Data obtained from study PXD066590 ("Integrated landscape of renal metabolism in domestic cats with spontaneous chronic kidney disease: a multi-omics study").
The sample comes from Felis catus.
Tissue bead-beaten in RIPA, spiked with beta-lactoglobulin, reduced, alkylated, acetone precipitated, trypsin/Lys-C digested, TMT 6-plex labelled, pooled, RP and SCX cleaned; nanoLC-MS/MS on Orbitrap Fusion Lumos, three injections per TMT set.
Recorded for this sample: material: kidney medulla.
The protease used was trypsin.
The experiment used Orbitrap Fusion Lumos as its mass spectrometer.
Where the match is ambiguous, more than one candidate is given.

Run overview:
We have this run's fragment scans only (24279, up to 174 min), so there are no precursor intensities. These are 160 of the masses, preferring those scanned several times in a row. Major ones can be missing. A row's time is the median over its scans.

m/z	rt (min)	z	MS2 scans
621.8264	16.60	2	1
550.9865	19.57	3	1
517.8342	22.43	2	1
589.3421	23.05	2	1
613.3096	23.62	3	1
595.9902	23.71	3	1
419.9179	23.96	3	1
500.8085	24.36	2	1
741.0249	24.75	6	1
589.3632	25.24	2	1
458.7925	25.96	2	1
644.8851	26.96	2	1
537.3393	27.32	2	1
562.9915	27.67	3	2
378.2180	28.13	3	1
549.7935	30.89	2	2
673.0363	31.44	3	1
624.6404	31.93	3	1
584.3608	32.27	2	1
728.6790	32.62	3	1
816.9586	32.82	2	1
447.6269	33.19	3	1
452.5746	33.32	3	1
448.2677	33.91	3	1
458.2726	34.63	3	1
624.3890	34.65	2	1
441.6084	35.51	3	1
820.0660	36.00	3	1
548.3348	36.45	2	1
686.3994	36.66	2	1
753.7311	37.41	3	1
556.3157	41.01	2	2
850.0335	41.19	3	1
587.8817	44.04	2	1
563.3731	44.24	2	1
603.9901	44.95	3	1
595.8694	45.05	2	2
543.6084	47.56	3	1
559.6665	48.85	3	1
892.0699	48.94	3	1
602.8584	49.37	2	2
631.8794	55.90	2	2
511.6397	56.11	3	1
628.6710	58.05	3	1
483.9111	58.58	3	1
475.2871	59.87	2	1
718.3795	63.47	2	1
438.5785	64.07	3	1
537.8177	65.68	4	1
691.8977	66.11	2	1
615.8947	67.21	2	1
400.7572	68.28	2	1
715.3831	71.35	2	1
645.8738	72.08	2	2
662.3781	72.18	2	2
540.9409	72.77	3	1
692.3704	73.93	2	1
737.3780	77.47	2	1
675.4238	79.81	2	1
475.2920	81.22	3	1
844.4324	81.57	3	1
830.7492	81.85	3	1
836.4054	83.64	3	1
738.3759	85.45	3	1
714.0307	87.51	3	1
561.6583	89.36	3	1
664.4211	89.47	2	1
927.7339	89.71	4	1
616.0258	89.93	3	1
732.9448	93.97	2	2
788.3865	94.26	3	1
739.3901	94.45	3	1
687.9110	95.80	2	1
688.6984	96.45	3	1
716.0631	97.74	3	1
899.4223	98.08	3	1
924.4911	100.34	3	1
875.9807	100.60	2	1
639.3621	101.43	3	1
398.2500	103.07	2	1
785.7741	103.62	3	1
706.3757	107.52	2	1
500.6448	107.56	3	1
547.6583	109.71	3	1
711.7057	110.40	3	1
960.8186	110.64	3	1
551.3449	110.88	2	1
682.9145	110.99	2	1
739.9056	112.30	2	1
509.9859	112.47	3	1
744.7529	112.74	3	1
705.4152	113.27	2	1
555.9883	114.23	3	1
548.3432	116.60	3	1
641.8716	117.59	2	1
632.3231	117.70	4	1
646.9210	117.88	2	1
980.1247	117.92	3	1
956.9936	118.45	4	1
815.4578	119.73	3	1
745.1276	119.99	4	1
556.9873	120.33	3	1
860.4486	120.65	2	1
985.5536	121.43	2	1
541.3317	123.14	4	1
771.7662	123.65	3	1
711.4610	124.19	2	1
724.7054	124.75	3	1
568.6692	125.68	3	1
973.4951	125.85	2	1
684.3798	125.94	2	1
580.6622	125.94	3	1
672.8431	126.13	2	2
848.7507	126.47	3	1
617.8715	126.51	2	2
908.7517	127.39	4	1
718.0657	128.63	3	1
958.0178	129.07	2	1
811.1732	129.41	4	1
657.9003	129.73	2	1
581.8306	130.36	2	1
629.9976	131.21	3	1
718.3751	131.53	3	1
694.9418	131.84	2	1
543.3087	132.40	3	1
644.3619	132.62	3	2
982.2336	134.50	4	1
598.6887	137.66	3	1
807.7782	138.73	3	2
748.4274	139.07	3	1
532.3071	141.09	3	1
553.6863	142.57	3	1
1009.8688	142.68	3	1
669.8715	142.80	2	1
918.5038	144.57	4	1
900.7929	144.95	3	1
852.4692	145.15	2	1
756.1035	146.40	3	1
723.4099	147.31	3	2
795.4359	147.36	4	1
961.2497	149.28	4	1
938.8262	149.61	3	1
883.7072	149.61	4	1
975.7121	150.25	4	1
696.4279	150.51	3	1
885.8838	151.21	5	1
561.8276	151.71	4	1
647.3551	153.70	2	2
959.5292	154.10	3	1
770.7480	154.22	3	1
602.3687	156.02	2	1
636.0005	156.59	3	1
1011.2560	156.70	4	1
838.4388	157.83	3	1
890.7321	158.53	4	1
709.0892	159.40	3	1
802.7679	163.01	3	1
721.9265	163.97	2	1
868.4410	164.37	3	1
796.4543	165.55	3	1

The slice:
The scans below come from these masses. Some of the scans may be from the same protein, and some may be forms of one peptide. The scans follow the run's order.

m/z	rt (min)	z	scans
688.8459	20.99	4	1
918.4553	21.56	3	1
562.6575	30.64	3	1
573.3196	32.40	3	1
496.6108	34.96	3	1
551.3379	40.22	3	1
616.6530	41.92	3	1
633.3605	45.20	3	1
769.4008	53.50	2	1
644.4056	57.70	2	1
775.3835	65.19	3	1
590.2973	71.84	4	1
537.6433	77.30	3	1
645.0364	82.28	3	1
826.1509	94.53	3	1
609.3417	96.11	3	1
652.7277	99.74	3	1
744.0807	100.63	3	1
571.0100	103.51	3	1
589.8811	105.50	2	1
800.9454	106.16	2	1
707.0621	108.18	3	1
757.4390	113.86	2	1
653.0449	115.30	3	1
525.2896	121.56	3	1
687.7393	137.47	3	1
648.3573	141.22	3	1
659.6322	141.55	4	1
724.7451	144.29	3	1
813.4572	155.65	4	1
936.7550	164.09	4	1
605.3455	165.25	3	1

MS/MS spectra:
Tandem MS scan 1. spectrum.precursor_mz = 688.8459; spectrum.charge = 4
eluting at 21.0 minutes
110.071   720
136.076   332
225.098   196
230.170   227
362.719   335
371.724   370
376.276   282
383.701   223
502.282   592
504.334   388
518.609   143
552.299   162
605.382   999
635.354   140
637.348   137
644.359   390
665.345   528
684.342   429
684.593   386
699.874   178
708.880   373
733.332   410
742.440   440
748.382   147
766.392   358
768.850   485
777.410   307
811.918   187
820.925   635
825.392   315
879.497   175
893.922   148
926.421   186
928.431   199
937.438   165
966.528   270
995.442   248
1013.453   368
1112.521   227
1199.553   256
Labelled peaks: y1 +K[TMT6plex] at 376.276, y2 +Q at 504.334, y3 +T at 605.382, y4 +H at 742.440, y4++ at 371.724, y5 +H at 879.497, y6 +S at 966.528, y7++ +H at 552.299, y9++ +AL at 644.359, y10++ +E at 708.880, y11++ +H at 777.410, y11+++ at 518.609, y12++ +S at 820.925, b3 +[TMT6plex]-GNT at 502.282, b4 +Y at 665.345, b5 +T at 766.392, b6 +C[Carbamidomethyl] at 926.421, b7 +S at 1013.453, b8 +V at 1112.521, b9 +S at 1199.553, b11++ +HE at 733.332, b12++ +A at 768.850, b13++ +L at 825.392, b14++ +H at 893.922, b15++ +S at 937.438, y4-H2O++ at 362.719, y9-H2O++ at 635.354, y10-H2O++ at 699.874, y12-H2O++ at 811.918, b5-H2O at 748.382, b7-H2O at 995.442, b15-H2O++ at 928.431, a4 at 637.348, parent-H2O++++ at 684.342, parent-NH3++++ at 684.593, internal SH at 225.098, imm H at 110.071, imm Y at 136.076, cleaved tag at 230.170
Match: [TMT6plex]-GNTYTC[Carbamidomethyl]SVSHEALHSHHTQK[TMT6plex], 99%

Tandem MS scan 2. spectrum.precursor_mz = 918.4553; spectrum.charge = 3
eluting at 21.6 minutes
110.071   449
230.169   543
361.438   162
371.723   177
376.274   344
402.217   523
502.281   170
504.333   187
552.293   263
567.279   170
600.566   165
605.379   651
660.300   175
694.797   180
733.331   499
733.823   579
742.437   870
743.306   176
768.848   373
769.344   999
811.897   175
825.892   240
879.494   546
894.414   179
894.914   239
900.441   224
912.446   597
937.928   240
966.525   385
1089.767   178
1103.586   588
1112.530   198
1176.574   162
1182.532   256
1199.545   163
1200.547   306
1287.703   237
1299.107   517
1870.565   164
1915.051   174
Compared with scan 1, the neutral mass is about 0.99 Da heavier. Shared peaks include that scan's y1, y2, y3, y4, y4++, y5, y6 and y7++. Moved by the same mass, divided by the ion's charge: scan 1's b9 to 1200.547, b11++ to 733.823, b12++ to 769.344, b13++ to 825.892, b14++ to 894.414.
Labelled peaks: y1 +K[TMT6plex] at 376.274, y2 +Q at 504.333, y3 +T at 605.379, y4 +H at 742.437, y4++ at 371.723, y5 +H at 879.494, y6 +S at 966.525, y7 +H at 1103.586, y7++ at 552.293, y9 +AL at 1287.703, y18++ at 1176.574, b2 +[TMT6plex]-GN[Deamidated] at 402.217, b9 at 1200.547, b11++ +HE at 733.823, b12++ +A at 769.344, b13++ +L at 825.892, b14++ +H at 894.414, b15++ +S at 937.928, b9-H2O at 1182.532, b10-H2O++ at 660.300, parent-H2O+++ at 912.446, imm H at 110.071, cleaved tag at 230.169, b14++ 13C at 894.914
Match: [TMT6plex]-GN[Deamidated]TYTC[Carbamidomethyl]SVSHEALHSHHTQK[TMT6plex], 70%

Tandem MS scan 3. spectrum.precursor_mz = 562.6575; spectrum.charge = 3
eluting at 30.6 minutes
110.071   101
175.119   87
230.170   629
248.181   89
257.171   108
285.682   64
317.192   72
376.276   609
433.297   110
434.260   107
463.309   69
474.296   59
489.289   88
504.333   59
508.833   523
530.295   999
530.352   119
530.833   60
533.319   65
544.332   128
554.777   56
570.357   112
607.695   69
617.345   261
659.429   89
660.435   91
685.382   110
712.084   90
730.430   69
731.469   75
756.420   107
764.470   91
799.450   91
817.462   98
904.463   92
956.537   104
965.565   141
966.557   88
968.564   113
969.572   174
Labelled peaks: y1 +K[TMT6plex] at 376.276, y2++ +H at 257.171, y3 +G at 570.357, y3++ at 285.682, y4 +D at 685.382, y5 +A at 756.420, y7 +SL at 956.537, b3 +[TMT6plex]-TSA at 489.289, b4 +Q at 617.345, b5 +I at 730.430, b6 +S at 817.462, b6-H2O at 799.450, imm H at 110.071, cleaved tag at 230.170
Match: [TMT6plex]-TSAQISLADGHK[TMT6plex], 99%

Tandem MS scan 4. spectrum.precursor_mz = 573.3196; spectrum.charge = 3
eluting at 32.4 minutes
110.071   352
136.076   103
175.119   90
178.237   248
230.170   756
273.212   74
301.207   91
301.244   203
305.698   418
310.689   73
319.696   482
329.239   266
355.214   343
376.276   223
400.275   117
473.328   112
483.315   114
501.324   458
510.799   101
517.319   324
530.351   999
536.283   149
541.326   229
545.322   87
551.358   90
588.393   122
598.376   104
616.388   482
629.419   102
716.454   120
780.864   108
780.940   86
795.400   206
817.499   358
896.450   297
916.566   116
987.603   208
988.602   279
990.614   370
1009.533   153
Labelled peaks: y1 +R at 175.119, y4 +PYT at 536.283, y7 +SAT at 795.400, y8 +T at 896.450, y9 +L at 1009.533, b1 +[TMT6plex]-A at 301.207, b2 +V at 400.275, b3 +T at 501.324, b4++ +H at 319.696, b5++ +A at 355.214, b3-H2O at 483.315, b4-H2O++ at 310.689, a1 at 273.212, a3 at 473.328, imm H at 110.071, imm Y at 136.076, cleaved tag at 230.170
Match: [TMT6plex]-AVTHALTSATPYTR, 99%

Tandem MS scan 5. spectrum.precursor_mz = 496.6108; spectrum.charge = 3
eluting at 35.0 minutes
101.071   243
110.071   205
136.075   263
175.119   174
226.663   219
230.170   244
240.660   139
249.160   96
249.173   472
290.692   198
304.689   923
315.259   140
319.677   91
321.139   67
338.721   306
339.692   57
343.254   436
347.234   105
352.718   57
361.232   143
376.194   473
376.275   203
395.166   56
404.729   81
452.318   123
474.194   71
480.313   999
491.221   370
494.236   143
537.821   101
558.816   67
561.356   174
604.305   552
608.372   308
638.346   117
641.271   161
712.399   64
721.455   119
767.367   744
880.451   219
Labelled peaks: y1 +R at 175.119, y3 +SN at 376.194, y4 +D at 491.221, y5 +L at 604.305, y6 +Y at 767.367, y7 +L at 880.451, b1 +[TMT6plex]-I at 343.254, b2 +H at 480.313, b2++ at 240.660, b3 +Q at 608.372, b3++ at 304.689, b4 +L at 721.455, b4++ at 361.232, y4-NH3 at 474.194, b4-NH3++ at 352.718, a1 at 315.259, a2 at 452.318, imm Q at 101.071, imm H at 110.071, imm Y at 136.075, cleaved tag at 230.170
Match: [TMT6plex]-IHQLYLDSNR, 99%

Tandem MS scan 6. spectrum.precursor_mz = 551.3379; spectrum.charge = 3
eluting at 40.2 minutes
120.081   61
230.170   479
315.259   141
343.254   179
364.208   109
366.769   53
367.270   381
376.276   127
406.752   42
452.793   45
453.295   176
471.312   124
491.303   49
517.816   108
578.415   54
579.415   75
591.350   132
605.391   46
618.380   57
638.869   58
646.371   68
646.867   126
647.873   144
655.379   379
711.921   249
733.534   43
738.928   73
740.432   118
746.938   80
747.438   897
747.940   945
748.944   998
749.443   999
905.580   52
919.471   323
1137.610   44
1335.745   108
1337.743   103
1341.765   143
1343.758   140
Labelled peaks: y1 +K[TMT6plex] at 376.276, y2 +K[TMT6plex] at 733.534, y2++ at 367.270, y4 +GD at 905.580, y4++ at 453.295, y5++ +E at 517.816, y6++ +F at 591.350, y7++ +Q at 655.379, b1 +[TMT6plex]-I at 343.254, b2 +Q at 471.312, b3 +F at 618.380, b6 +EGD at 919.471, b7++ +K[TMT6plex] at 638.869, y7-H2O++ at 646.371, y7-NH3++ at 646.867, a1 at 315.259, imm F at 120.081, cleaved tag at 230.170
Match: [TMT6plex]-IQFEGDK[TMT6plex]K[TMT6plex], 99%

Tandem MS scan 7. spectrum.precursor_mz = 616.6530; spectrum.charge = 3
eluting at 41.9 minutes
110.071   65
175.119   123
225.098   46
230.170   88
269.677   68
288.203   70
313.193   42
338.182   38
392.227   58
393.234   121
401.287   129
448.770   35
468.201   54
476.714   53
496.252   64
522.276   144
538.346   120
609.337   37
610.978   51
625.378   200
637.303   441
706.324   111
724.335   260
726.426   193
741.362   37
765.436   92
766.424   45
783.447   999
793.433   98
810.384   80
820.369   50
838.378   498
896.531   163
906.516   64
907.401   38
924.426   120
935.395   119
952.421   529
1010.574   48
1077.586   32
Labelled peaks: y1 +R at 175.119, y2 +L at 288.203, y3 +L at 401.287, y4 +H at 538.346, y4++ at 269.677, y5 +S at 625.378, y5++ at 313.193, y6 +T at 726.426, y7 +G at 783.447, y7++ at 392.227, y8 +L at 896.531, y8++ at 448.770, y9 +N at 1010.574, b1 +[TMT6plex]-Y at 393.234, b2 +E at 522.276, b3 +D at 637.303, b4 +S at 724.335, b5 +N at 838.378, b6 +N at 952.421, y7-H2O at 765.436, y7-NH3 at 766.424, b4-H2O at 706.324, b5-H2O at 820.369, b6-NH3 at 935.395, a5 at 810.384, a6 at 924.426, parent-NH3+++ at 610.978, internal SH at 225.098, internal SHL at 338.182, imm H at 110.071, cleaved tag at 230.170
Match: [TMT6plex]-YEDSNNLGTSHLLR, 99%

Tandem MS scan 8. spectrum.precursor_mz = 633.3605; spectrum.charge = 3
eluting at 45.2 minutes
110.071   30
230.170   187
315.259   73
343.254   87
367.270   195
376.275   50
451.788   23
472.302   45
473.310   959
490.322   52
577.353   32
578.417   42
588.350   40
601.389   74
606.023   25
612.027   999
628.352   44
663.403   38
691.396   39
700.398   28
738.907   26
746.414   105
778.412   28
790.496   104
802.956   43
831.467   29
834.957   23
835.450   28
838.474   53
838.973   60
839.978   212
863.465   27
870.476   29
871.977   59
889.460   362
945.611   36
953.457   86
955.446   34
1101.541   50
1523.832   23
Labelled peaks: y1 +K[TMT6plex] at 376.275, y2++ +K[TMT6plex] at 367.270, y4 +PD at 945.611, y4++ at 473.310, y9++ at 778.412, b1 +[TMT6plex]-I at 343.254, b2 +F at 490.322, b3 +S at 577.353, b4 +N at 691.396, b6 +M[Oxidation]D at 953.457, y9-CH4SO++ at 746.414, b6-CH4SO at 889.460, b8-CH4SO at 1101.541, a1 at 315.259, a4 at 663.403, parent-CH4SO+++ at 612.027, cleaved tag at 230.170
Match: [TMT6plex]-IFSNM[Oxidation]DPDK[TMT6plex]K[TMT6plex], 99%

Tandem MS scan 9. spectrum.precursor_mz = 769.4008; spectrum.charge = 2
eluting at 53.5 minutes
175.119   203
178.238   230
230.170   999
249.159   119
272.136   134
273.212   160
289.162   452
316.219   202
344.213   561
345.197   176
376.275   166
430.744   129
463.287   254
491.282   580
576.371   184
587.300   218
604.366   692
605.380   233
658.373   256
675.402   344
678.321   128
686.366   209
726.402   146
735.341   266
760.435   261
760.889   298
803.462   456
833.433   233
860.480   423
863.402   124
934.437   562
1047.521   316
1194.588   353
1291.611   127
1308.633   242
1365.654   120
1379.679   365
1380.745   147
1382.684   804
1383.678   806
Labelled peaks: y1 +R at 175.119, y2 +N at 289.162, y5 +PYE at 678.321, y6 +G at 735.341, y7 +Q at 863.402, y8 +A at 934.437, y9 +I at 1047.521, y10 +F at 1194.588, b1 +[TMT6plex]-N at 344.213, b2 +F at 491.282, b3 +I at 604.366, b4 +A at 675.402, b5 +Q at 803.462, b6 +G at 860.480, y2-NH3 at 272.136, b4-NH3 at 658.373, a1 at 316.219, a2 at 463.287, a3 at 576.371, parent-NH3++ at 760.889, cleaved tag at 230.170
Match: [TMT6plex]-NFIAQGPYENR, 99%

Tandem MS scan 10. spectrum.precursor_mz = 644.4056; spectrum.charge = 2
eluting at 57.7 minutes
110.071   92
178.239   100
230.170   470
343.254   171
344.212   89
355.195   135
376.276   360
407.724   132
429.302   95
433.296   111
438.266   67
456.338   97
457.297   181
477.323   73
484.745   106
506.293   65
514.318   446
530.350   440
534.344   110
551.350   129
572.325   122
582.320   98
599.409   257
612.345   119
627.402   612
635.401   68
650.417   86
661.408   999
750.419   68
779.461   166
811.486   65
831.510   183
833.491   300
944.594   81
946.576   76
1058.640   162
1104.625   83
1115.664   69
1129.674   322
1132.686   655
Labelled peaks: y1 +K[TMT6plex] at 376.276, y2 +T at 477.323, y4 +PS at 661.408, y6 +GL at 831.510, y7 +L at 944.594, b2 +[TMT6plex]-GG at 344.212, b3 +L at 457.297, b4 +G at 514.318, b5 +L at 627.402, b7 +PS at 811.486, a3 at 429.302, a5 at 599.409, parent-H2O++ at 635.401, internal GLPS at 355.195, cleaved tag at 230.170
Match: [TMT6plex]-GGLGLPSTK[TMT6plex], 99%

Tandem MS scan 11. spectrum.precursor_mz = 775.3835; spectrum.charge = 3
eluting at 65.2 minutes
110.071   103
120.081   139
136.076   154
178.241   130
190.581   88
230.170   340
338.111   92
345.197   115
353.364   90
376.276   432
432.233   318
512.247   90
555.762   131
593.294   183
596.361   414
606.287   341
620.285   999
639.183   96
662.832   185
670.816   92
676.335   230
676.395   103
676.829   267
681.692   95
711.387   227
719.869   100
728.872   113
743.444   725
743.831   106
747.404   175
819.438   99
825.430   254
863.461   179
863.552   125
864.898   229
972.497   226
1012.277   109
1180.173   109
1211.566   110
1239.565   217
Labelled peaks: y1 +K[TMT6plex] at 376.276, y3 +GY at 596.361, y4 +D at 711.387, y5 +N at 825.430, y6 +F at 972.497, b5 at 863.461, b5++ at 432.233, b6++ +C[Carbamidomethyl] at 512.247, b7++ +S at 555.762, b8 +E at 1239.565, b8++ at 620.285, b9++ +I at 676.829, b12++ +FND at 864.898, a8 at 1211.566, imm F at 120.081, imm Y at 136.076, cleaved tag at 230.170
Match: [TMT6plex]-RQYADC[Carbamidomethyl]SEIFNDGYK[TMT6plex], 99%

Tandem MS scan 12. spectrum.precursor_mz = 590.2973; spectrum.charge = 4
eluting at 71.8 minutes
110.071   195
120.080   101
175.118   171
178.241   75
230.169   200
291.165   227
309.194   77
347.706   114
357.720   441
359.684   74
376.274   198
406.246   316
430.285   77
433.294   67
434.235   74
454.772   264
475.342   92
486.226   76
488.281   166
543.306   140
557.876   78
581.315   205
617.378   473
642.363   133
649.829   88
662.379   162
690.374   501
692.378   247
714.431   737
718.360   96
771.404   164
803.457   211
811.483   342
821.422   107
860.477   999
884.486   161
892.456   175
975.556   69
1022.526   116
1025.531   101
Labelled peaks: y1 +R at 175.118, y4 +TSA at 434.235, y6 +HF at 718.360, y6++ at 359.684, b2 +[TMT6plex]-VT at 430.285, b4 +PD at 642.363, b5 +E at 771.404, b6 +L at 884.486, b9++ +HNY at 649.829, imm H at 110.071, imm F at 120.080, cleaved tag at 230.169
Match: [TMT6plex]-VTPDELHNYVQN[Deamidated]HFTSAR, 80% or [TMT6plex]-VTPDELHNYVQ[Deamidated]NHFTSAR, 10%
The peaks do not settle the modification site.

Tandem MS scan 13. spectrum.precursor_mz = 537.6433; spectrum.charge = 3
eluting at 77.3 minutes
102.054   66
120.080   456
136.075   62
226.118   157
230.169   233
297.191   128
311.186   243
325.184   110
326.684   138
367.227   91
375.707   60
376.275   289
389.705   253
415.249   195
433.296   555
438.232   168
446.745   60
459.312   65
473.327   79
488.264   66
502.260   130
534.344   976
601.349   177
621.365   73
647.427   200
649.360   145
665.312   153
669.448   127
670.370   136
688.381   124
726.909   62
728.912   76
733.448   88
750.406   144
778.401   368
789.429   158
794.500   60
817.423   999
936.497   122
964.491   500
Labelled peaks: y1 +K[TMT6plex] at 376.275, y2 +G at 433.296, y3 +T at 534.344, y4 +I at 647.427, y5 +F at 794.500, b5 at 601.349, b6 +S at 688.381, b7 +E at 817.423, b8 +F at 964.491, b6-H2O at 670.370, a7 at 789.429, a8 at 936.497, imm E at 102.054, imm F at 120.080, cleaved tag at 230.169
Match: [TMT6plex]-VGGGTSEFITGK[TMT6plex], 99%

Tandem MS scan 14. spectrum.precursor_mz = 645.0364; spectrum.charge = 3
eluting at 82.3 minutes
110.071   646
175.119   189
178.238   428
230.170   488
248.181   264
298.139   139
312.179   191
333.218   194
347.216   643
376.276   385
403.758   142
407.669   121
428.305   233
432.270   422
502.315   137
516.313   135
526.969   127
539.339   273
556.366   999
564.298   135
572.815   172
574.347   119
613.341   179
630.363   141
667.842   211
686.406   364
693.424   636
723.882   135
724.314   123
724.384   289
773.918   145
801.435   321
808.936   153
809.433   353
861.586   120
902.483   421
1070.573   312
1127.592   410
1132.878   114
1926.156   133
Labelled peaks: y1 +K[TMT6plex] at 376.276, y2 +Y at 539.339, y3 +F at 686.406, y4 +D at 801.435, y5 +T at 902.483, y7 +PA at 1070.573, y8 +G at 1127.592, y8++ at 564.298, b2 +[TMT6plex]-VV at 428.305, b3 +Q at 556.366, b4 +H at 693.424, b4++ at 347.216, b5++ +L at 403.758, b6++ +G at 432.270, b8++ +PA at 516.313, imm H at 110.071, cleaved tag at 230.170
Match: [TMT6plex]-VVQHLGPATDFYK[TMT6plex], 99%

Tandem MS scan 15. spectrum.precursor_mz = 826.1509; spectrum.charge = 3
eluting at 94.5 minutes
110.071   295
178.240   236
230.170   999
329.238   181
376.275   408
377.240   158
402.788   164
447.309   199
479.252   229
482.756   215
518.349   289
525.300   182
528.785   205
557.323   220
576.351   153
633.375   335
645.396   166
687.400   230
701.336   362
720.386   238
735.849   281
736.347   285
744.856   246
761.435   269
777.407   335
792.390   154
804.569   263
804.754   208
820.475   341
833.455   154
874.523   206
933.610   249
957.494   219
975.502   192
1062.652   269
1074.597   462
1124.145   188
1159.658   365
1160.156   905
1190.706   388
Labelled peaks: y1 +K[TMT6plex] at 376.275, y3 +AK[TMT6plex] at 804.569, y3++ at 402.788, y4 +E at 933.610, y5 +E at 1062.652, y6 +Q at 1190.706, y7++ +V at 645.396, b1 +[TMT6plex]-V at 329.238, b4 +GGN at 557.323, b5 +Y at 720.386, b6 +G at 777.407, b8 +PT at 975.502, b8-H2O at 957.494, parent-NH3+++ at 820.475, cleaved tag at 230.170
Match: [TMT6plex]-VGGNYGPTVLVQEEAK[TMT6plex]K[TMT6plex], 99%

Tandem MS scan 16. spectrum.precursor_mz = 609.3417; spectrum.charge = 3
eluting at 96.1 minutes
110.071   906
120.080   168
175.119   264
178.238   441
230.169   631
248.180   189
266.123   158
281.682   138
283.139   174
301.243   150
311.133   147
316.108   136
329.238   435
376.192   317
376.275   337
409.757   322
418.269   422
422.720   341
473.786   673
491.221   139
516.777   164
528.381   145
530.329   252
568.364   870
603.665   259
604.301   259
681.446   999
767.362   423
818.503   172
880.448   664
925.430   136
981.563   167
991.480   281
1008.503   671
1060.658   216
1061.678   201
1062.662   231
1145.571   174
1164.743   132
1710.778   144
Against scan 5, this peptide measures about 338.19 Da heavier. Recurring here: scan 5's y1, y3, y4, y5, y6 and y7. Moved by the same mass, divided by the ion's charge: scan 5's b1 to 681.446 (b5 here), b2 to 818.503 (b6 here), b2++ to 409.757 (b6++ here), b3++ to 473.786 (b7++ here), b4++ to 530.329 (b8++ here).
Labelled peaks: y1 +R at 175.119, y3 +SN at 376.192, y4 +D at 491.221, y5 +L at 604.301, y6 +Y at 767.362, y7 +L at 880.448, y8 +Q at 1008.503, y9 +H at 1145.571, b1 +[TMT6plex]-V at 329.238, b4 +PAA at 568.364, b5 +I at 681.446, b6 +H at 818.503, b6++ at 409.757, b7++ +Q at 473.786, b8++ +L at 530.329, y8-NH3 at 991.480, a1 at 301.243, parent-NH3+++ at 603.665, internal HQ at 266.123, imm H at 110.071, cleaved tag at 230.169
Match: [TMT6plex]-VPAAIHQLYLDSNR, 99%

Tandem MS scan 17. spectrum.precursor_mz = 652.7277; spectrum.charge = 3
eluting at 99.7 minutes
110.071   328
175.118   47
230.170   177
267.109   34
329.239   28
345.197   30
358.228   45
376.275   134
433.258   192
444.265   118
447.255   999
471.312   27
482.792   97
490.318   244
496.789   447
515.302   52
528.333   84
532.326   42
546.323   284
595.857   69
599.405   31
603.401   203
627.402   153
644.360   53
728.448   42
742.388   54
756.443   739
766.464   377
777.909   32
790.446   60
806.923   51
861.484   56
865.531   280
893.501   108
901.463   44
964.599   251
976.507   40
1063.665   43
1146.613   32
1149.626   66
Labelled peaks: y1 +K[TMT6plex] at 376.275, y2 +N at 490.318, y3 +I at 603.401, y4 +Y at 766.464, y5 +V at 865.531, y6 +V at 964.599, y7 +V at 1063.665, b1 +[TMT6plex]-Q at 358.228, b2 +I at 471.312, b3 +G at 528.333, b4 +V at 627.402, b5 +E at 756.443, b6 +H at 893.501, b6++ at 447.255, b7++ +V at 496.789, b8++ +V at 546.323, b9++ +V at 595.857, a4 at 599.405, a5 at 728.448, internal EH at 267.109, imm H at 110.071, cleaved tag at 230.170
Match: [TMT6plex]-QIGVEHVVVYINK[TMT6plex], 99%

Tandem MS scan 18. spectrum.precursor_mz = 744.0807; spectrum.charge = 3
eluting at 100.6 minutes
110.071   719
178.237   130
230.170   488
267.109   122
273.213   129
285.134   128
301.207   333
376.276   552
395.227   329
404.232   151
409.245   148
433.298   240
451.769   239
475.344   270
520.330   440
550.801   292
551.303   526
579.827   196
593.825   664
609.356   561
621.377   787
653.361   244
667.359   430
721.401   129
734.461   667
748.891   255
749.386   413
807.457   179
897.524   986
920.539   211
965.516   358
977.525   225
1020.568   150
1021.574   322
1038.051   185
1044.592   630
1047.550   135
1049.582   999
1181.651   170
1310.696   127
Labelled peaks: y1 +K[TMT6plex] at 376.276, y2 +G at 433.298, y3 +S at 520.330, y4 +T at 621.377, y5 +L at 734.461, y6 +Y at 897.524, y7 +F at 1044.592, y8 +H at 1181.651, y9 +E at 1310.696, y15++ at 965.516, b1 +[TMT6plex]-A at 301.207, b4 +PPN at 609.356, b6 +PT at 807.457, b7 +L at 920.539, b8 +E at 1049.582, b9++ +H at 593.825, b10++ +F at 667.359, b11++ +Y at 748.891, a1 at 273.213, internal EH at 267.109, internal HF at 285.134, imm H at 110.071, cleaved tag at 230.170, b11++ 13C at 749.386
Match: [TMT6plex]-APPNPTLEHFYLTSGK[TMT6plex], 99%

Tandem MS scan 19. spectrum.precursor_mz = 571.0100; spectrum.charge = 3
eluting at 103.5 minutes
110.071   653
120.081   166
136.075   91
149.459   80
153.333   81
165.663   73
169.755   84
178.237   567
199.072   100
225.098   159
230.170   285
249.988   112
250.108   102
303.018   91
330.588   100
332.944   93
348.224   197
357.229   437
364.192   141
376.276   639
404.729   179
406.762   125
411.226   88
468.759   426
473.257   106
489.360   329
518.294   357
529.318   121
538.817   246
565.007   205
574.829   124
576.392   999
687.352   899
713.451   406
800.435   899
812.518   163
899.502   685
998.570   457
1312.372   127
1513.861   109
Labelled peaks: y1 +K[TMT6plex] at 376.276, y2 +L at 489.360, y3 +S at 576.392, y4 +H at 713.451, y4++ at 357.229, y5 +V at 812.518, y5++ at 406.762, b2 +[TMT6plex]-NE at 473.257, b4 +VD at 687.352, b5 +L at 800.435, b6 +V at 899.502, b7 +V at 998.570, y4-H2O++ at 348.224, parent-H2O+++ at 565.007, internal HS at 225.098, imm H at 110.071, cleaved tag at 230.170
Match: [TMT6plex]-NEVDLVVHSLK[TMT6plex], 99%

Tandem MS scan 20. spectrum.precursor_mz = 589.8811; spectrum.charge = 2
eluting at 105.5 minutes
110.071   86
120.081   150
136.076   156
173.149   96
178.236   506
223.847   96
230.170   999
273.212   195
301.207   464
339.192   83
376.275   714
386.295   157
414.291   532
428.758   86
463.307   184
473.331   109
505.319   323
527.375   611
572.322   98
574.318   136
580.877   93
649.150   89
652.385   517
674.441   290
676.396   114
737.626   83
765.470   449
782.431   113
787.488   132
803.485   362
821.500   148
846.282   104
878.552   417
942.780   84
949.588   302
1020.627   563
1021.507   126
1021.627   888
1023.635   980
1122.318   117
Labelled peaks: y5 at 652.385, y6 +L at 765.470, y7 +I at 878.552, b1 +[TMT6plex]-A at 301.207, b2 +I at 414.291, b3 +L at 527.375, a1 at 273.212, a2 at 386.295, parent-H2O++ at 580.877, imm H at 110.071, cleaved tag at 230.170
Match: [TMT6plex]-AILVQHLR, 25%

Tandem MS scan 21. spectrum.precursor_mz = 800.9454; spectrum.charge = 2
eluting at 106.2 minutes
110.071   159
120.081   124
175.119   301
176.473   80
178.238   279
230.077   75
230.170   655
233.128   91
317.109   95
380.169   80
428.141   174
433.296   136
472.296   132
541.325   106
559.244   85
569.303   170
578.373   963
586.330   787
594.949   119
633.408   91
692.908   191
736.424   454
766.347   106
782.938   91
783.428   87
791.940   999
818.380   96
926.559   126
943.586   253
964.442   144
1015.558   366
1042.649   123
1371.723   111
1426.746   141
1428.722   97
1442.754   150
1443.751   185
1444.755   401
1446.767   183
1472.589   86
Labelled peaks: y1 +R at 175.119, y6 at 586.330, y7 +K[TMT6plex] at 943.586, y7++ at 472.296, y8 +V at 1042.649, y9++ +L at 578.373, y12++ +GGD at 692.908, y13++ +S at 736.424, b8 at 1015.558, y6-NH3 at 569.303, y7-NH3 at 926.559, b5-H2O at 428.141, parent-H2O++ at 791.940, internal GGD at 230.077, internal SGGD at 317.109, cleaved tag at 230.170
Match: ESGGDLVK[TMT6plex]PGGSLR, 99%

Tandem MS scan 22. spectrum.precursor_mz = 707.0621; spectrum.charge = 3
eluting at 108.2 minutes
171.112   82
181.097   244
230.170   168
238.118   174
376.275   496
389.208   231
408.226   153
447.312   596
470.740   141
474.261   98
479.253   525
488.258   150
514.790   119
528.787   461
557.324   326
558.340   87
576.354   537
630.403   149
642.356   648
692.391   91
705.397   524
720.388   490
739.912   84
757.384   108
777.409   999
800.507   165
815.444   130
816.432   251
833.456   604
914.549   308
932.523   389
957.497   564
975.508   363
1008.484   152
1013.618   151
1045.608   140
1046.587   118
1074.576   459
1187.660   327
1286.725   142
Against scan 15, this peptide measures about 357.27 Da lighter. Shared peaks include scan 15's b4, b5, b6, b8 and y1. Moved by the same mass: scan 15's y3 to 447.312 (y2 here), y4 to 576.354 (y3 here), y5 to 705.397 (y4 here), y6 to 833.456 (y5 here).
Labelled peaks: y1 +K[TMT6plex] at 376.275, y2 +A at 447.312, y3 +E at 576.354, y4 +E at 705.397, y5 +Q at 833.456, y6 +V at 932.523, y7 +L at 1045.608, b4 at 557.324, b5 +Y at 720.388, b6 +G at 777.409, b8 +PT at 975.508, b9 +V at 1074.576, b10 +L at 1187.660, b11 +V at 1286.725, y3-H2O at 558.340, y5-H2O at 815.444, y5-NH3 at 816.432, y5-H2O++ at 408.226, y7-NH3++ at 514.790, b8-H2O at 957.497, a5 at 692.391, a9 at 1046.587, cleaved tag at 230.170
Match: [TMT6plex]-VGGNYGPTVLVQEEAK[TMT6plex], 99%
Probable co-eluting peptide: [TMT6plex]-LVTSIGNVVNHDPVVGDR (3+), giving b4 at 630.403, y6 at 642.356, y7 at 757.384, b6 at 800.507, b7 at 914.549, y9 at 1008.484, b8 at 1013.618

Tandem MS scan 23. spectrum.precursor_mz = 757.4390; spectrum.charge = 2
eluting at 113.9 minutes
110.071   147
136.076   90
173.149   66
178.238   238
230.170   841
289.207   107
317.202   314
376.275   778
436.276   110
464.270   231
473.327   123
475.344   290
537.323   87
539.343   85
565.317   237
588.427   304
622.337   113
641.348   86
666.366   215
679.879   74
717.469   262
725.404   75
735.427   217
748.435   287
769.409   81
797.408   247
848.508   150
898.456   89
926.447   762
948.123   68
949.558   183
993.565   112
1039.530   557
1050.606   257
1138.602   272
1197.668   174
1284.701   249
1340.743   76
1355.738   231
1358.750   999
Labelled peaks: y1 +K[TMT6plex] at 376.275, y2 +V at 475.344, y3 +L at 588.427, y4 +E at 717.469, y5 +M at 848.508, y6 +T at 949.558, y7 +T at 1050.606, y8 +F at 1197.668, b1 +[TMT6plex]-S at 317.202, b2 +F at 464.270, b3 +T at 565.317, b4 +T at 666.366, b5 +M at 797.408, b6 +E at 926.447, b7 +L at 1039.530, b8 +V at 1138.602, a1 at 289.207, a2 at 436.276, a3 at 537.323, a5 at 769.409, a6 at 898.456, parent-H2O++ at 748.435, cleaved tag at 230.170
Match: [TMT6plex]-SFTTMELVK[TMT6plex], 99%

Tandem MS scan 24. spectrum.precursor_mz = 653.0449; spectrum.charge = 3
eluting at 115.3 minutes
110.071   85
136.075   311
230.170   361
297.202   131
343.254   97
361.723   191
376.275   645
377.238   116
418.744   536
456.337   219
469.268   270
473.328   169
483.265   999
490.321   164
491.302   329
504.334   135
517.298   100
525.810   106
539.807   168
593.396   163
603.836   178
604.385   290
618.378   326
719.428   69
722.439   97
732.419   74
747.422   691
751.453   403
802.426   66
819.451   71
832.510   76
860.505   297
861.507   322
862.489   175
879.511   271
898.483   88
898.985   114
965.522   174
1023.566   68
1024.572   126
Labelled peaks: y1 +K[TMT6plex] at 376.275, y2 +D at 491.302, y3 +L at 604.385, y4 +F at 751.453, y5 +Q at 879.511, b1 +[TMT6plex]-L at 343.254, b2 +L at 456.337, b3 +H at 593.396, b3++ at 297.202, b4 +E at 722.439, b4++ at 361.723, b5++ +N at 418.744, b6 +E at 965.522, b6++ at 483.265, b7++ +I at 539.807, b8++ +Q at 603.836, y5-H2O at 861.507, y5-NH3 at 862.489, b5-NH3 at 819.451, imm H at 110.071, cleaved tag at 230.170
Match: [TMT6plex]-LLHENEIQFLDK[TMT6plex], 99%
Probable co-eluting peptide: [TMT6plex]-FLQEIYNSNNQK[TMT6plex] (3+), giving b2 at 490.321, y2 at 504.334, b3 at 618.378, y4 at 732.419, b4 at 747.422, b5 at 860.505, b6 at 1023.566

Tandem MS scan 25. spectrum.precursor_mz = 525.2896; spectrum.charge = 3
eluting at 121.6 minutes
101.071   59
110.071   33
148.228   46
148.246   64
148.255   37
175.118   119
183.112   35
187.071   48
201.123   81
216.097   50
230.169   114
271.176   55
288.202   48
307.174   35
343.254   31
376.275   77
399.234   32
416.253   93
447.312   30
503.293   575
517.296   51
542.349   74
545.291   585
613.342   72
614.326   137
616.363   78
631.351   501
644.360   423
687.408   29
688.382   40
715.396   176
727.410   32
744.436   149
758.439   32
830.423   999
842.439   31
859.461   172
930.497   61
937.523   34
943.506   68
Labelled peaks: y1 +R at 175.118, y2 +L at 288.202, y4 +SQ at 503.293, y5 +Q at 631.351, y6 +L at 744.436, y7 +D at 859.461, y8 +A at 930.497, b1 +[TMT6plex]-W at 416.253, b2 +E at 545.291, b3 +V at 644.360, b4 +A at 715.396, b5 +D at 830.423, b6 +L at 943.506, y2-NH3 at 271.176, y3-NH3 at 399.234, y5-H2O at 613.342, y5-NH3 at 614.326, y5-H2O++ at 307.174, y6-NH3 at 727.410, y7-NH3 at 842.439, a2 at 517.296, a3 at 616.363, internal AD at 187.071, internal QS at 216.097, imm Q at 101.071, cleaved tag at 230.169
Match: [TMT6plex]-WEVADLQSQLR, 99%

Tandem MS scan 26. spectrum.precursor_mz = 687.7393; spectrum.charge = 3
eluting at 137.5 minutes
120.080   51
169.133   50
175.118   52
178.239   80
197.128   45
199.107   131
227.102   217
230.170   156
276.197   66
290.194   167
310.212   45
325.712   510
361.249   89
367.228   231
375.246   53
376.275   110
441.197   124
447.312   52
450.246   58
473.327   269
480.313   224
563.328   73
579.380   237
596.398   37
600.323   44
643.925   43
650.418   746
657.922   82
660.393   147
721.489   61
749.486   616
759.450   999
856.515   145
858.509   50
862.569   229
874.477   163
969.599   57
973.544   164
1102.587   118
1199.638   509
Labelled peaks: y1 +R at 175.118, y3 +FQ at 450.246, y4 +L at 563.328, y6 +PV at 759.450, y7 +D at 874.477, y8 +V at 973.544, y9 +E at 1102.587, y10 +P at 1199.638, y10++ at 600.323, b1 +[TMT6plex]-H at 367.228, b2 +I at 480.313, b3 +V at 579.380, b3++ at 290.194, b4 +A at 650.418, b4++ at 325.712, b5 +V at 749.486, b5++ at 375.246, b6 +L at 862.569, a5 at 721.489, internal PV-CO at 169.133, internal PV at 197.128, internal PE-CO at 199.107, internal PE at 227.102, internal VLP at 310.212, internal PEVD at 441.197, imm F at 120.080, cleaved tag at 230.170
Match: [TMT6plex]-HIVAVLPEVDPVLFQR, 99%

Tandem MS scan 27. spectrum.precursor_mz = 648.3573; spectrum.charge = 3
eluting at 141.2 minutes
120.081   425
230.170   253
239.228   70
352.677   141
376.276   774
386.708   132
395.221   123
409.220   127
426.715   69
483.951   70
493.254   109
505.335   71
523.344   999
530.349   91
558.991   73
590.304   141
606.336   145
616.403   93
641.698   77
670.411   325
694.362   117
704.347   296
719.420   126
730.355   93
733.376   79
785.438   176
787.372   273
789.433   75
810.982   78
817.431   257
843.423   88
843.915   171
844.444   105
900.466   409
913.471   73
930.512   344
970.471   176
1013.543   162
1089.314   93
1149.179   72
Labelled peaks: y1 +K[TMT6plex] at 376.276, y2 +F at 523.344, y3 +F at 670.411, y4 +D at 785.438, y5 +D at 900.466, y6 +L at 1013.543, b5 at 590.304, b6 +N at 704.347, b6++ at 352.677, b7 +L at 817.431, b7++ at 409.220, b8 +L at 930.512, y2-H2O at 505.335, a7 at 789.433, internal HLQN at 493.254, imm F at 120.081, cleaved tag at 230.170
Match: NPHLQNLLLDDFFK[TMT6plex], 99%

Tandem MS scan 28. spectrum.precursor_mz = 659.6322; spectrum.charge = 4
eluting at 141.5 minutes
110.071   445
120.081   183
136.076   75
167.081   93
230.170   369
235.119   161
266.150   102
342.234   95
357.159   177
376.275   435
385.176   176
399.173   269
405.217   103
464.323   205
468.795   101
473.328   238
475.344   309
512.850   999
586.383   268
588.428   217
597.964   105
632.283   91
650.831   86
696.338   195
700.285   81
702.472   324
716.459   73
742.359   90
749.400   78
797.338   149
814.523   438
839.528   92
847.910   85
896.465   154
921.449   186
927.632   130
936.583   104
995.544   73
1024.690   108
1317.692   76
Labelled peaks: y1 +K[TMT6plex] at 376.275, y2 +P at 473.328, y4 +PK[TMT6plex] at 927.632, y4++ at 464.323, y5 +P at 1024.690, y5++ at 512.850, y5+++ at 342.234, y6++ +F at 586.383, y8++ +FI at 716.459, b3 +C[Carbamidomethyl]PV at 357.159, b6 +PEI at 696.338, b9 +PGA at 921.449, imm F at 120.081, cleaved tag at 230.170
Match: C[Carbamidomethyl]PVPEIPGAPSVFIFPPK[TMT6plex]PK[TMT6plex], 90%

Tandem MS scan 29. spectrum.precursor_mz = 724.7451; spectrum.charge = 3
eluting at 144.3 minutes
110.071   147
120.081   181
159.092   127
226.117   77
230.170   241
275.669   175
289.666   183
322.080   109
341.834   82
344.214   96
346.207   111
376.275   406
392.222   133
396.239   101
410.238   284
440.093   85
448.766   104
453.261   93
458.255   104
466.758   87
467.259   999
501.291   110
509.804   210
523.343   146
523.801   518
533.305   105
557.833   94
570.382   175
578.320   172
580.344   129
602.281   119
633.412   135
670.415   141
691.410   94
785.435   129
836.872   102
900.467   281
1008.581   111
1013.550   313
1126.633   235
Against scan 27, this peptide measures about 229.16 Da heavier. Shared peaks include scan 27's y1, y2, y3, y4, y5 and y6. Moved by the same mass, divided by the ion's charge: scan 27's b6++ to 467.259, b7++ to 523.801.
Labelled peaks: y1 +K[TMT6plex] at 376.275, y2 +F at 523.343, y3 +F at 670.415, y4 +D at 785.435, y5 +D at 900.467, y6 +L at 1013.550, y7 +L at 1126.633, b1 +[TMT6plex]-N at 344.214, b3 +PH at 578.320, b3++ at 289.666, b4 +L at 691.410, b4++ at 346.207, b5++ +Q at 410.238, b6++ +N at 467.259, b7++ +L at 523.801, b8++ +L at 580.344, b6-H2O++ at 458.255, imm H at 110.071, imm F at 120.081, cleaved tag at 230.170
Match: [TMT6plex]-NPHLQNLLLDDFFK[TMT6plex], 99%

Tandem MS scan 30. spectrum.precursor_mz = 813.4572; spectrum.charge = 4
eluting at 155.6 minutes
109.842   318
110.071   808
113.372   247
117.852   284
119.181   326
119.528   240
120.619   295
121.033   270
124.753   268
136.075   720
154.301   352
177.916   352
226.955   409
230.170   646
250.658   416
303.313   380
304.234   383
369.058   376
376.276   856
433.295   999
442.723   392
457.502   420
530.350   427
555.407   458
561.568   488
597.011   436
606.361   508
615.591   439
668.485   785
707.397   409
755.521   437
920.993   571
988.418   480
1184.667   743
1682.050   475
Labelled peaks: y1 +K[TMT6plex] at 376.276, y2 +G at 433.295, y15++ at 920.993, b3 +[TMT6plex]-VLL at 555.407, b4 +L at 668.485, b5 +S at 755.521, b9 at 1184.667, imm H at 110.071, cleaved tag at 230.170
Match: [TMT6plex]-VLLLSEDGQILAEADGLSTNHWLIGK[TMT6plex], 90%

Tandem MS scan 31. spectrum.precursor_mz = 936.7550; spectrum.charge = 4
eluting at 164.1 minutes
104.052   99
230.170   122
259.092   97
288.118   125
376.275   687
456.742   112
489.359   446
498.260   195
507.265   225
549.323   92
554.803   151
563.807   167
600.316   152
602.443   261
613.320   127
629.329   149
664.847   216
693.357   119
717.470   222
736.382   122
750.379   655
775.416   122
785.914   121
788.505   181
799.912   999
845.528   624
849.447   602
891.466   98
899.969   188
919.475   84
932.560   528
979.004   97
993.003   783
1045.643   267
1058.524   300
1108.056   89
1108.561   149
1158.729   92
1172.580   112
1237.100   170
Labelled peaks: y1 +K[TMT6plex] at 376.275, y2 +I at 489.359, y3 +I at 602.443, y4 +D at 717.470, y5 +A at 788.505, y6 +G at 845.528, y7 +S at 932.560, y8 +L at 1045.643, y9 +I at 1158.729, b3 +[TMT6plex]-ATF at 549.323, b5 +PE at 775.416, b6++ +H at 456.742, b7++ +T at 507.265, b8++ +I at 563.807, b9++ +M at 629.329, b10++ +A at 664.847, b11++ +G at 693.357, b12++ +N at 750.379, b13++ +V at 799.912, b14++ +V at 849.447, b15++ +T at 899.969, b17++ +GE at 993.003, b18++ +M at 1058.524, b19++ +V at 1108.056, b20++ +E at 1172.580, b21++ +E at 1237.100, b7-H2O++ at 498.260, b8-H2O++ at 554.803, b16-H2O++ at 919.475, internal EE at 259.092, internal TGE at 288.118, imm M at 104.052, cleaved tag at 230.170, b19++ 13C at 1108.561
Match: [TMT6plex]-ATFPEHTIMAGNVVTGEMVEELILSGADIIK[TMT6plex], 99%

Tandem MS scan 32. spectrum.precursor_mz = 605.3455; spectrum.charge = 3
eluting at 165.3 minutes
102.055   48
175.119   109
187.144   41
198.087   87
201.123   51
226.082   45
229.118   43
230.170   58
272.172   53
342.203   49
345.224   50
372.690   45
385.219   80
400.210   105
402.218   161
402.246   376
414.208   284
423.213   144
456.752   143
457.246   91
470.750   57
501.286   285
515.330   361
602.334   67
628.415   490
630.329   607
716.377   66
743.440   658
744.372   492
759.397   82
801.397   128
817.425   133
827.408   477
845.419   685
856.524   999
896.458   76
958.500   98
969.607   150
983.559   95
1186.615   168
Labelled peaks: y1 +R at 175.119, y3 +GL at 345.224, y4 +G at 402.246, y5 +L at 515.330, y6 +I at 628.415, y7 +D at 743.440, y8 +L at 856.524, y9 +I at 969.607, b2 +[TMT6plex]-GD at 402.218, b3 +V at 501.286, b4 +E at 630.329, b5 +N at 744.372, b6 +T at 845.419, b7 +I at 958.500, b9 +LD at 1186.615, y4-NH3 at 385.219, b6-H2O at 827.408, a4 at 602.334, a5 at 716.377, a6 at 817.425, internal VE-CO at 201.123, internal VE at 229.118, internal ILD at 342.203, imm E at 102.055, cleaved tag at 230.170
Match: [TMT6plex]-GDVENTILDILGGLR, 99%

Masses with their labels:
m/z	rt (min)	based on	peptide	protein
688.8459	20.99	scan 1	[TMT6plex]-GNTYTC[Carbamidomethyl]SVSHEALHSHHTQK[TMT6plex]	Ig-like domain-containing protein (A0ABI7Y1J8)
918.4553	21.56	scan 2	[TMT6plex]-GN[Deamidated]TYTC[Carbamidomethyl]SVSHEALHSHHTQK[TMT6plex] (uncertain)	Ig-like domain-containing protein (A0ABI7Y1J8), if the peptide is right
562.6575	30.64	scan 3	[TMT6plex]-TSAQISLADGHK[TMT6plex]	VWA5A
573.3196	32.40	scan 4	[TMT6plex]-AVTHALTSATPYTR	BDH1
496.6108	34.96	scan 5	[TMT6plex]-IHQLYLDSNR	PRELP
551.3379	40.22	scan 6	[TMT6plex]-IQFEGDK[TMT6plex]K[TMT6plex]	PGD
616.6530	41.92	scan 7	[TMT6plex]-YEDSNNLGTSHLLR	UQCRC2
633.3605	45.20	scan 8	[TMT6plex]-IFSNM[Oxidation]DPDK[TMT6plex]K[TMT6plex]	LACTB2
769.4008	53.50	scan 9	[TMT6plex]-NFIAQGPYENR	PGM1
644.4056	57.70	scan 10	[TMT6plex]-GGLGLPSTK[TMT6plex]	UQCRC2
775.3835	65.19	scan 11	[TMT6plex]-RQYADC[Carbamidomethyl]SEIFNDGYK[TMT6plex]	FGL1
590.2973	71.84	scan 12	[TMT6plex]-VTPDELHNYVQN[Deamidated]HFTSAR (site uncertain)	UQCRC2
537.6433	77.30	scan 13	[TMT6plex]-VGGGTSEFITGK[TMT6plex]	VWA5A
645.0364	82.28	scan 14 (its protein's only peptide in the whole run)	[TMT6plex]-VVQHLGPATDFYK[TMT6plex]	SEC24B (rests on one peptide)
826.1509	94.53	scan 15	[TMT6plex]-VGGNYGPTVLVQEEAK[TMT6plex]K[TMT6plex]	BCAT2
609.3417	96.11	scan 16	[TMT6plex]-VPAAIHQLYLDSNR	PRELP
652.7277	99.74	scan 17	[TMT6plex]-QIGVEHVVVYINK[TMT6plex]	TUFM
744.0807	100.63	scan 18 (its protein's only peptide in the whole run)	[TMT6plex]-APPNPTLEHFYLTSGK[TMT6plex]	CERS2 (rests on one peptide)
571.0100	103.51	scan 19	[TMT6plex]-NEVDLVVHSLK[TMT6plex]	HMBS
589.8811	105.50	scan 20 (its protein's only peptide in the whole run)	[TMT6plex]-AILVQHLR (only a guess)	ZNF664, if the peptide is right (rests on one peptide)
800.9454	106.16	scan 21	ESGGDLVK[TMT6plex]PGGSLR	Ig-like domain-containing protein (A0ABI7Y1J8)
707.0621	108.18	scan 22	[TMT6plex]-VGGNYGPTVLVQEEAK[TMT6plex]	BCAT2
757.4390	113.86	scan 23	[TMT6plex]-SFTTMELVK[TMT6plex]	LACTB2
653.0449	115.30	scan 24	[TMT6plex]-LLHENEIQFLDK[TMT6plex]	FGL1
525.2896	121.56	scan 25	[TMT6plex]-WEVADLQSQLR	UQCRC2
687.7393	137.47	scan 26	[TMT6plex]-HIVAVLPEVDPVLFQR	NAGK
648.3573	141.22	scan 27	NPHLQNLLLDDFFK[TMT6plex]	PGD
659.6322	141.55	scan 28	C[Carbamidomethyl]PVPEIPGAPSVFIFPPK[TMT6plex]PK[TMT6plex]	a variant or close relative of Ig-like domain-containing protein (A0ABI7Y1J8)
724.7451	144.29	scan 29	[TMT6plex]-NPHLQNLLLDDFFK[TMT6plex]	PGD
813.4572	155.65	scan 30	[TMT6plex]-VLLLSEDGQILAEADGLSTNHWLIGK[TMT6plex]	NAGK
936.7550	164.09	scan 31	[TMT6plex]-ATFPEHTIMAGNVVTGEMVEELILSGADIIK[TMT6plex]	GMPR
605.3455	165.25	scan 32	[TMT6plex]-GDVENTILDILGGLR	GMPR

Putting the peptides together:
- Scans 1, 21 and 28: 3 peptides of Ig-like domain-containing protein (A0ABI7Y1J8) or of its close relatives. Scan 2 may belong here too.
- Scans 3 and 13: 2 peptides of von Willebrand factor A domain containing 5A (VWA5A, A0ABI7Z450). These scans cover residues 212-223 and 436-447 of its 790 residues.
- Scans 5 and 16: 2 peptides of LRRNT domain-containing protein (PRELP, A0ABI7XYS0). These scans cover residues 237-250 of its 379 residues.
- Scans 6, 27 and 29: 2 peptides of 6-phosphogluconate dehydrogenase, decarboxylating (PGD, A0ABI8A0Y7). These scans cover residues 310-317 and 383-396 of its 483 residues.
- Scans 7, 10, 12 and 25: 4 peptides of Ubiquinol-cytochrome c reductase core protein 2 (UQCRC2, A0ABI7YQ76). These scans cover residues 71-84, 149-159, 200-217 and 242-250 of its 453 residues.
- Scans 8 and 23: 2 peptides of Endoribonuclease LACTB2 (LACTB2, A0ABI7W6Y1). These scans cover residues 235-243 and 274-283 of its 288 residues.
- Scans 11 and 24: 2 peptides of Fibrinogen-like protein 1 (FGL1, A0ABI7WWF6). These scans cover residues 120-131 and 144-158 of its 378 residues.
- Scans 15 and 22: 2 peptides of Branched-chain-amino-acid aminotransferase (BCAT2, A0ABI8AA92). These scans cover residues 250-266 of its 412 residues.
- Scans 26 and 30: 2 peptides of N-acetyl-D-glucosamine kinase (NAGK, A0ABI7XNZ7). These scans cover residues 40-65 and 268-283 of its 367 residues.
- Scans 31 and 32: 2 peptides of GMP reductase (GMPR, A0ABI7Z2Y3). These scans cover residues 143-173 and 295-309 of its 341 residues.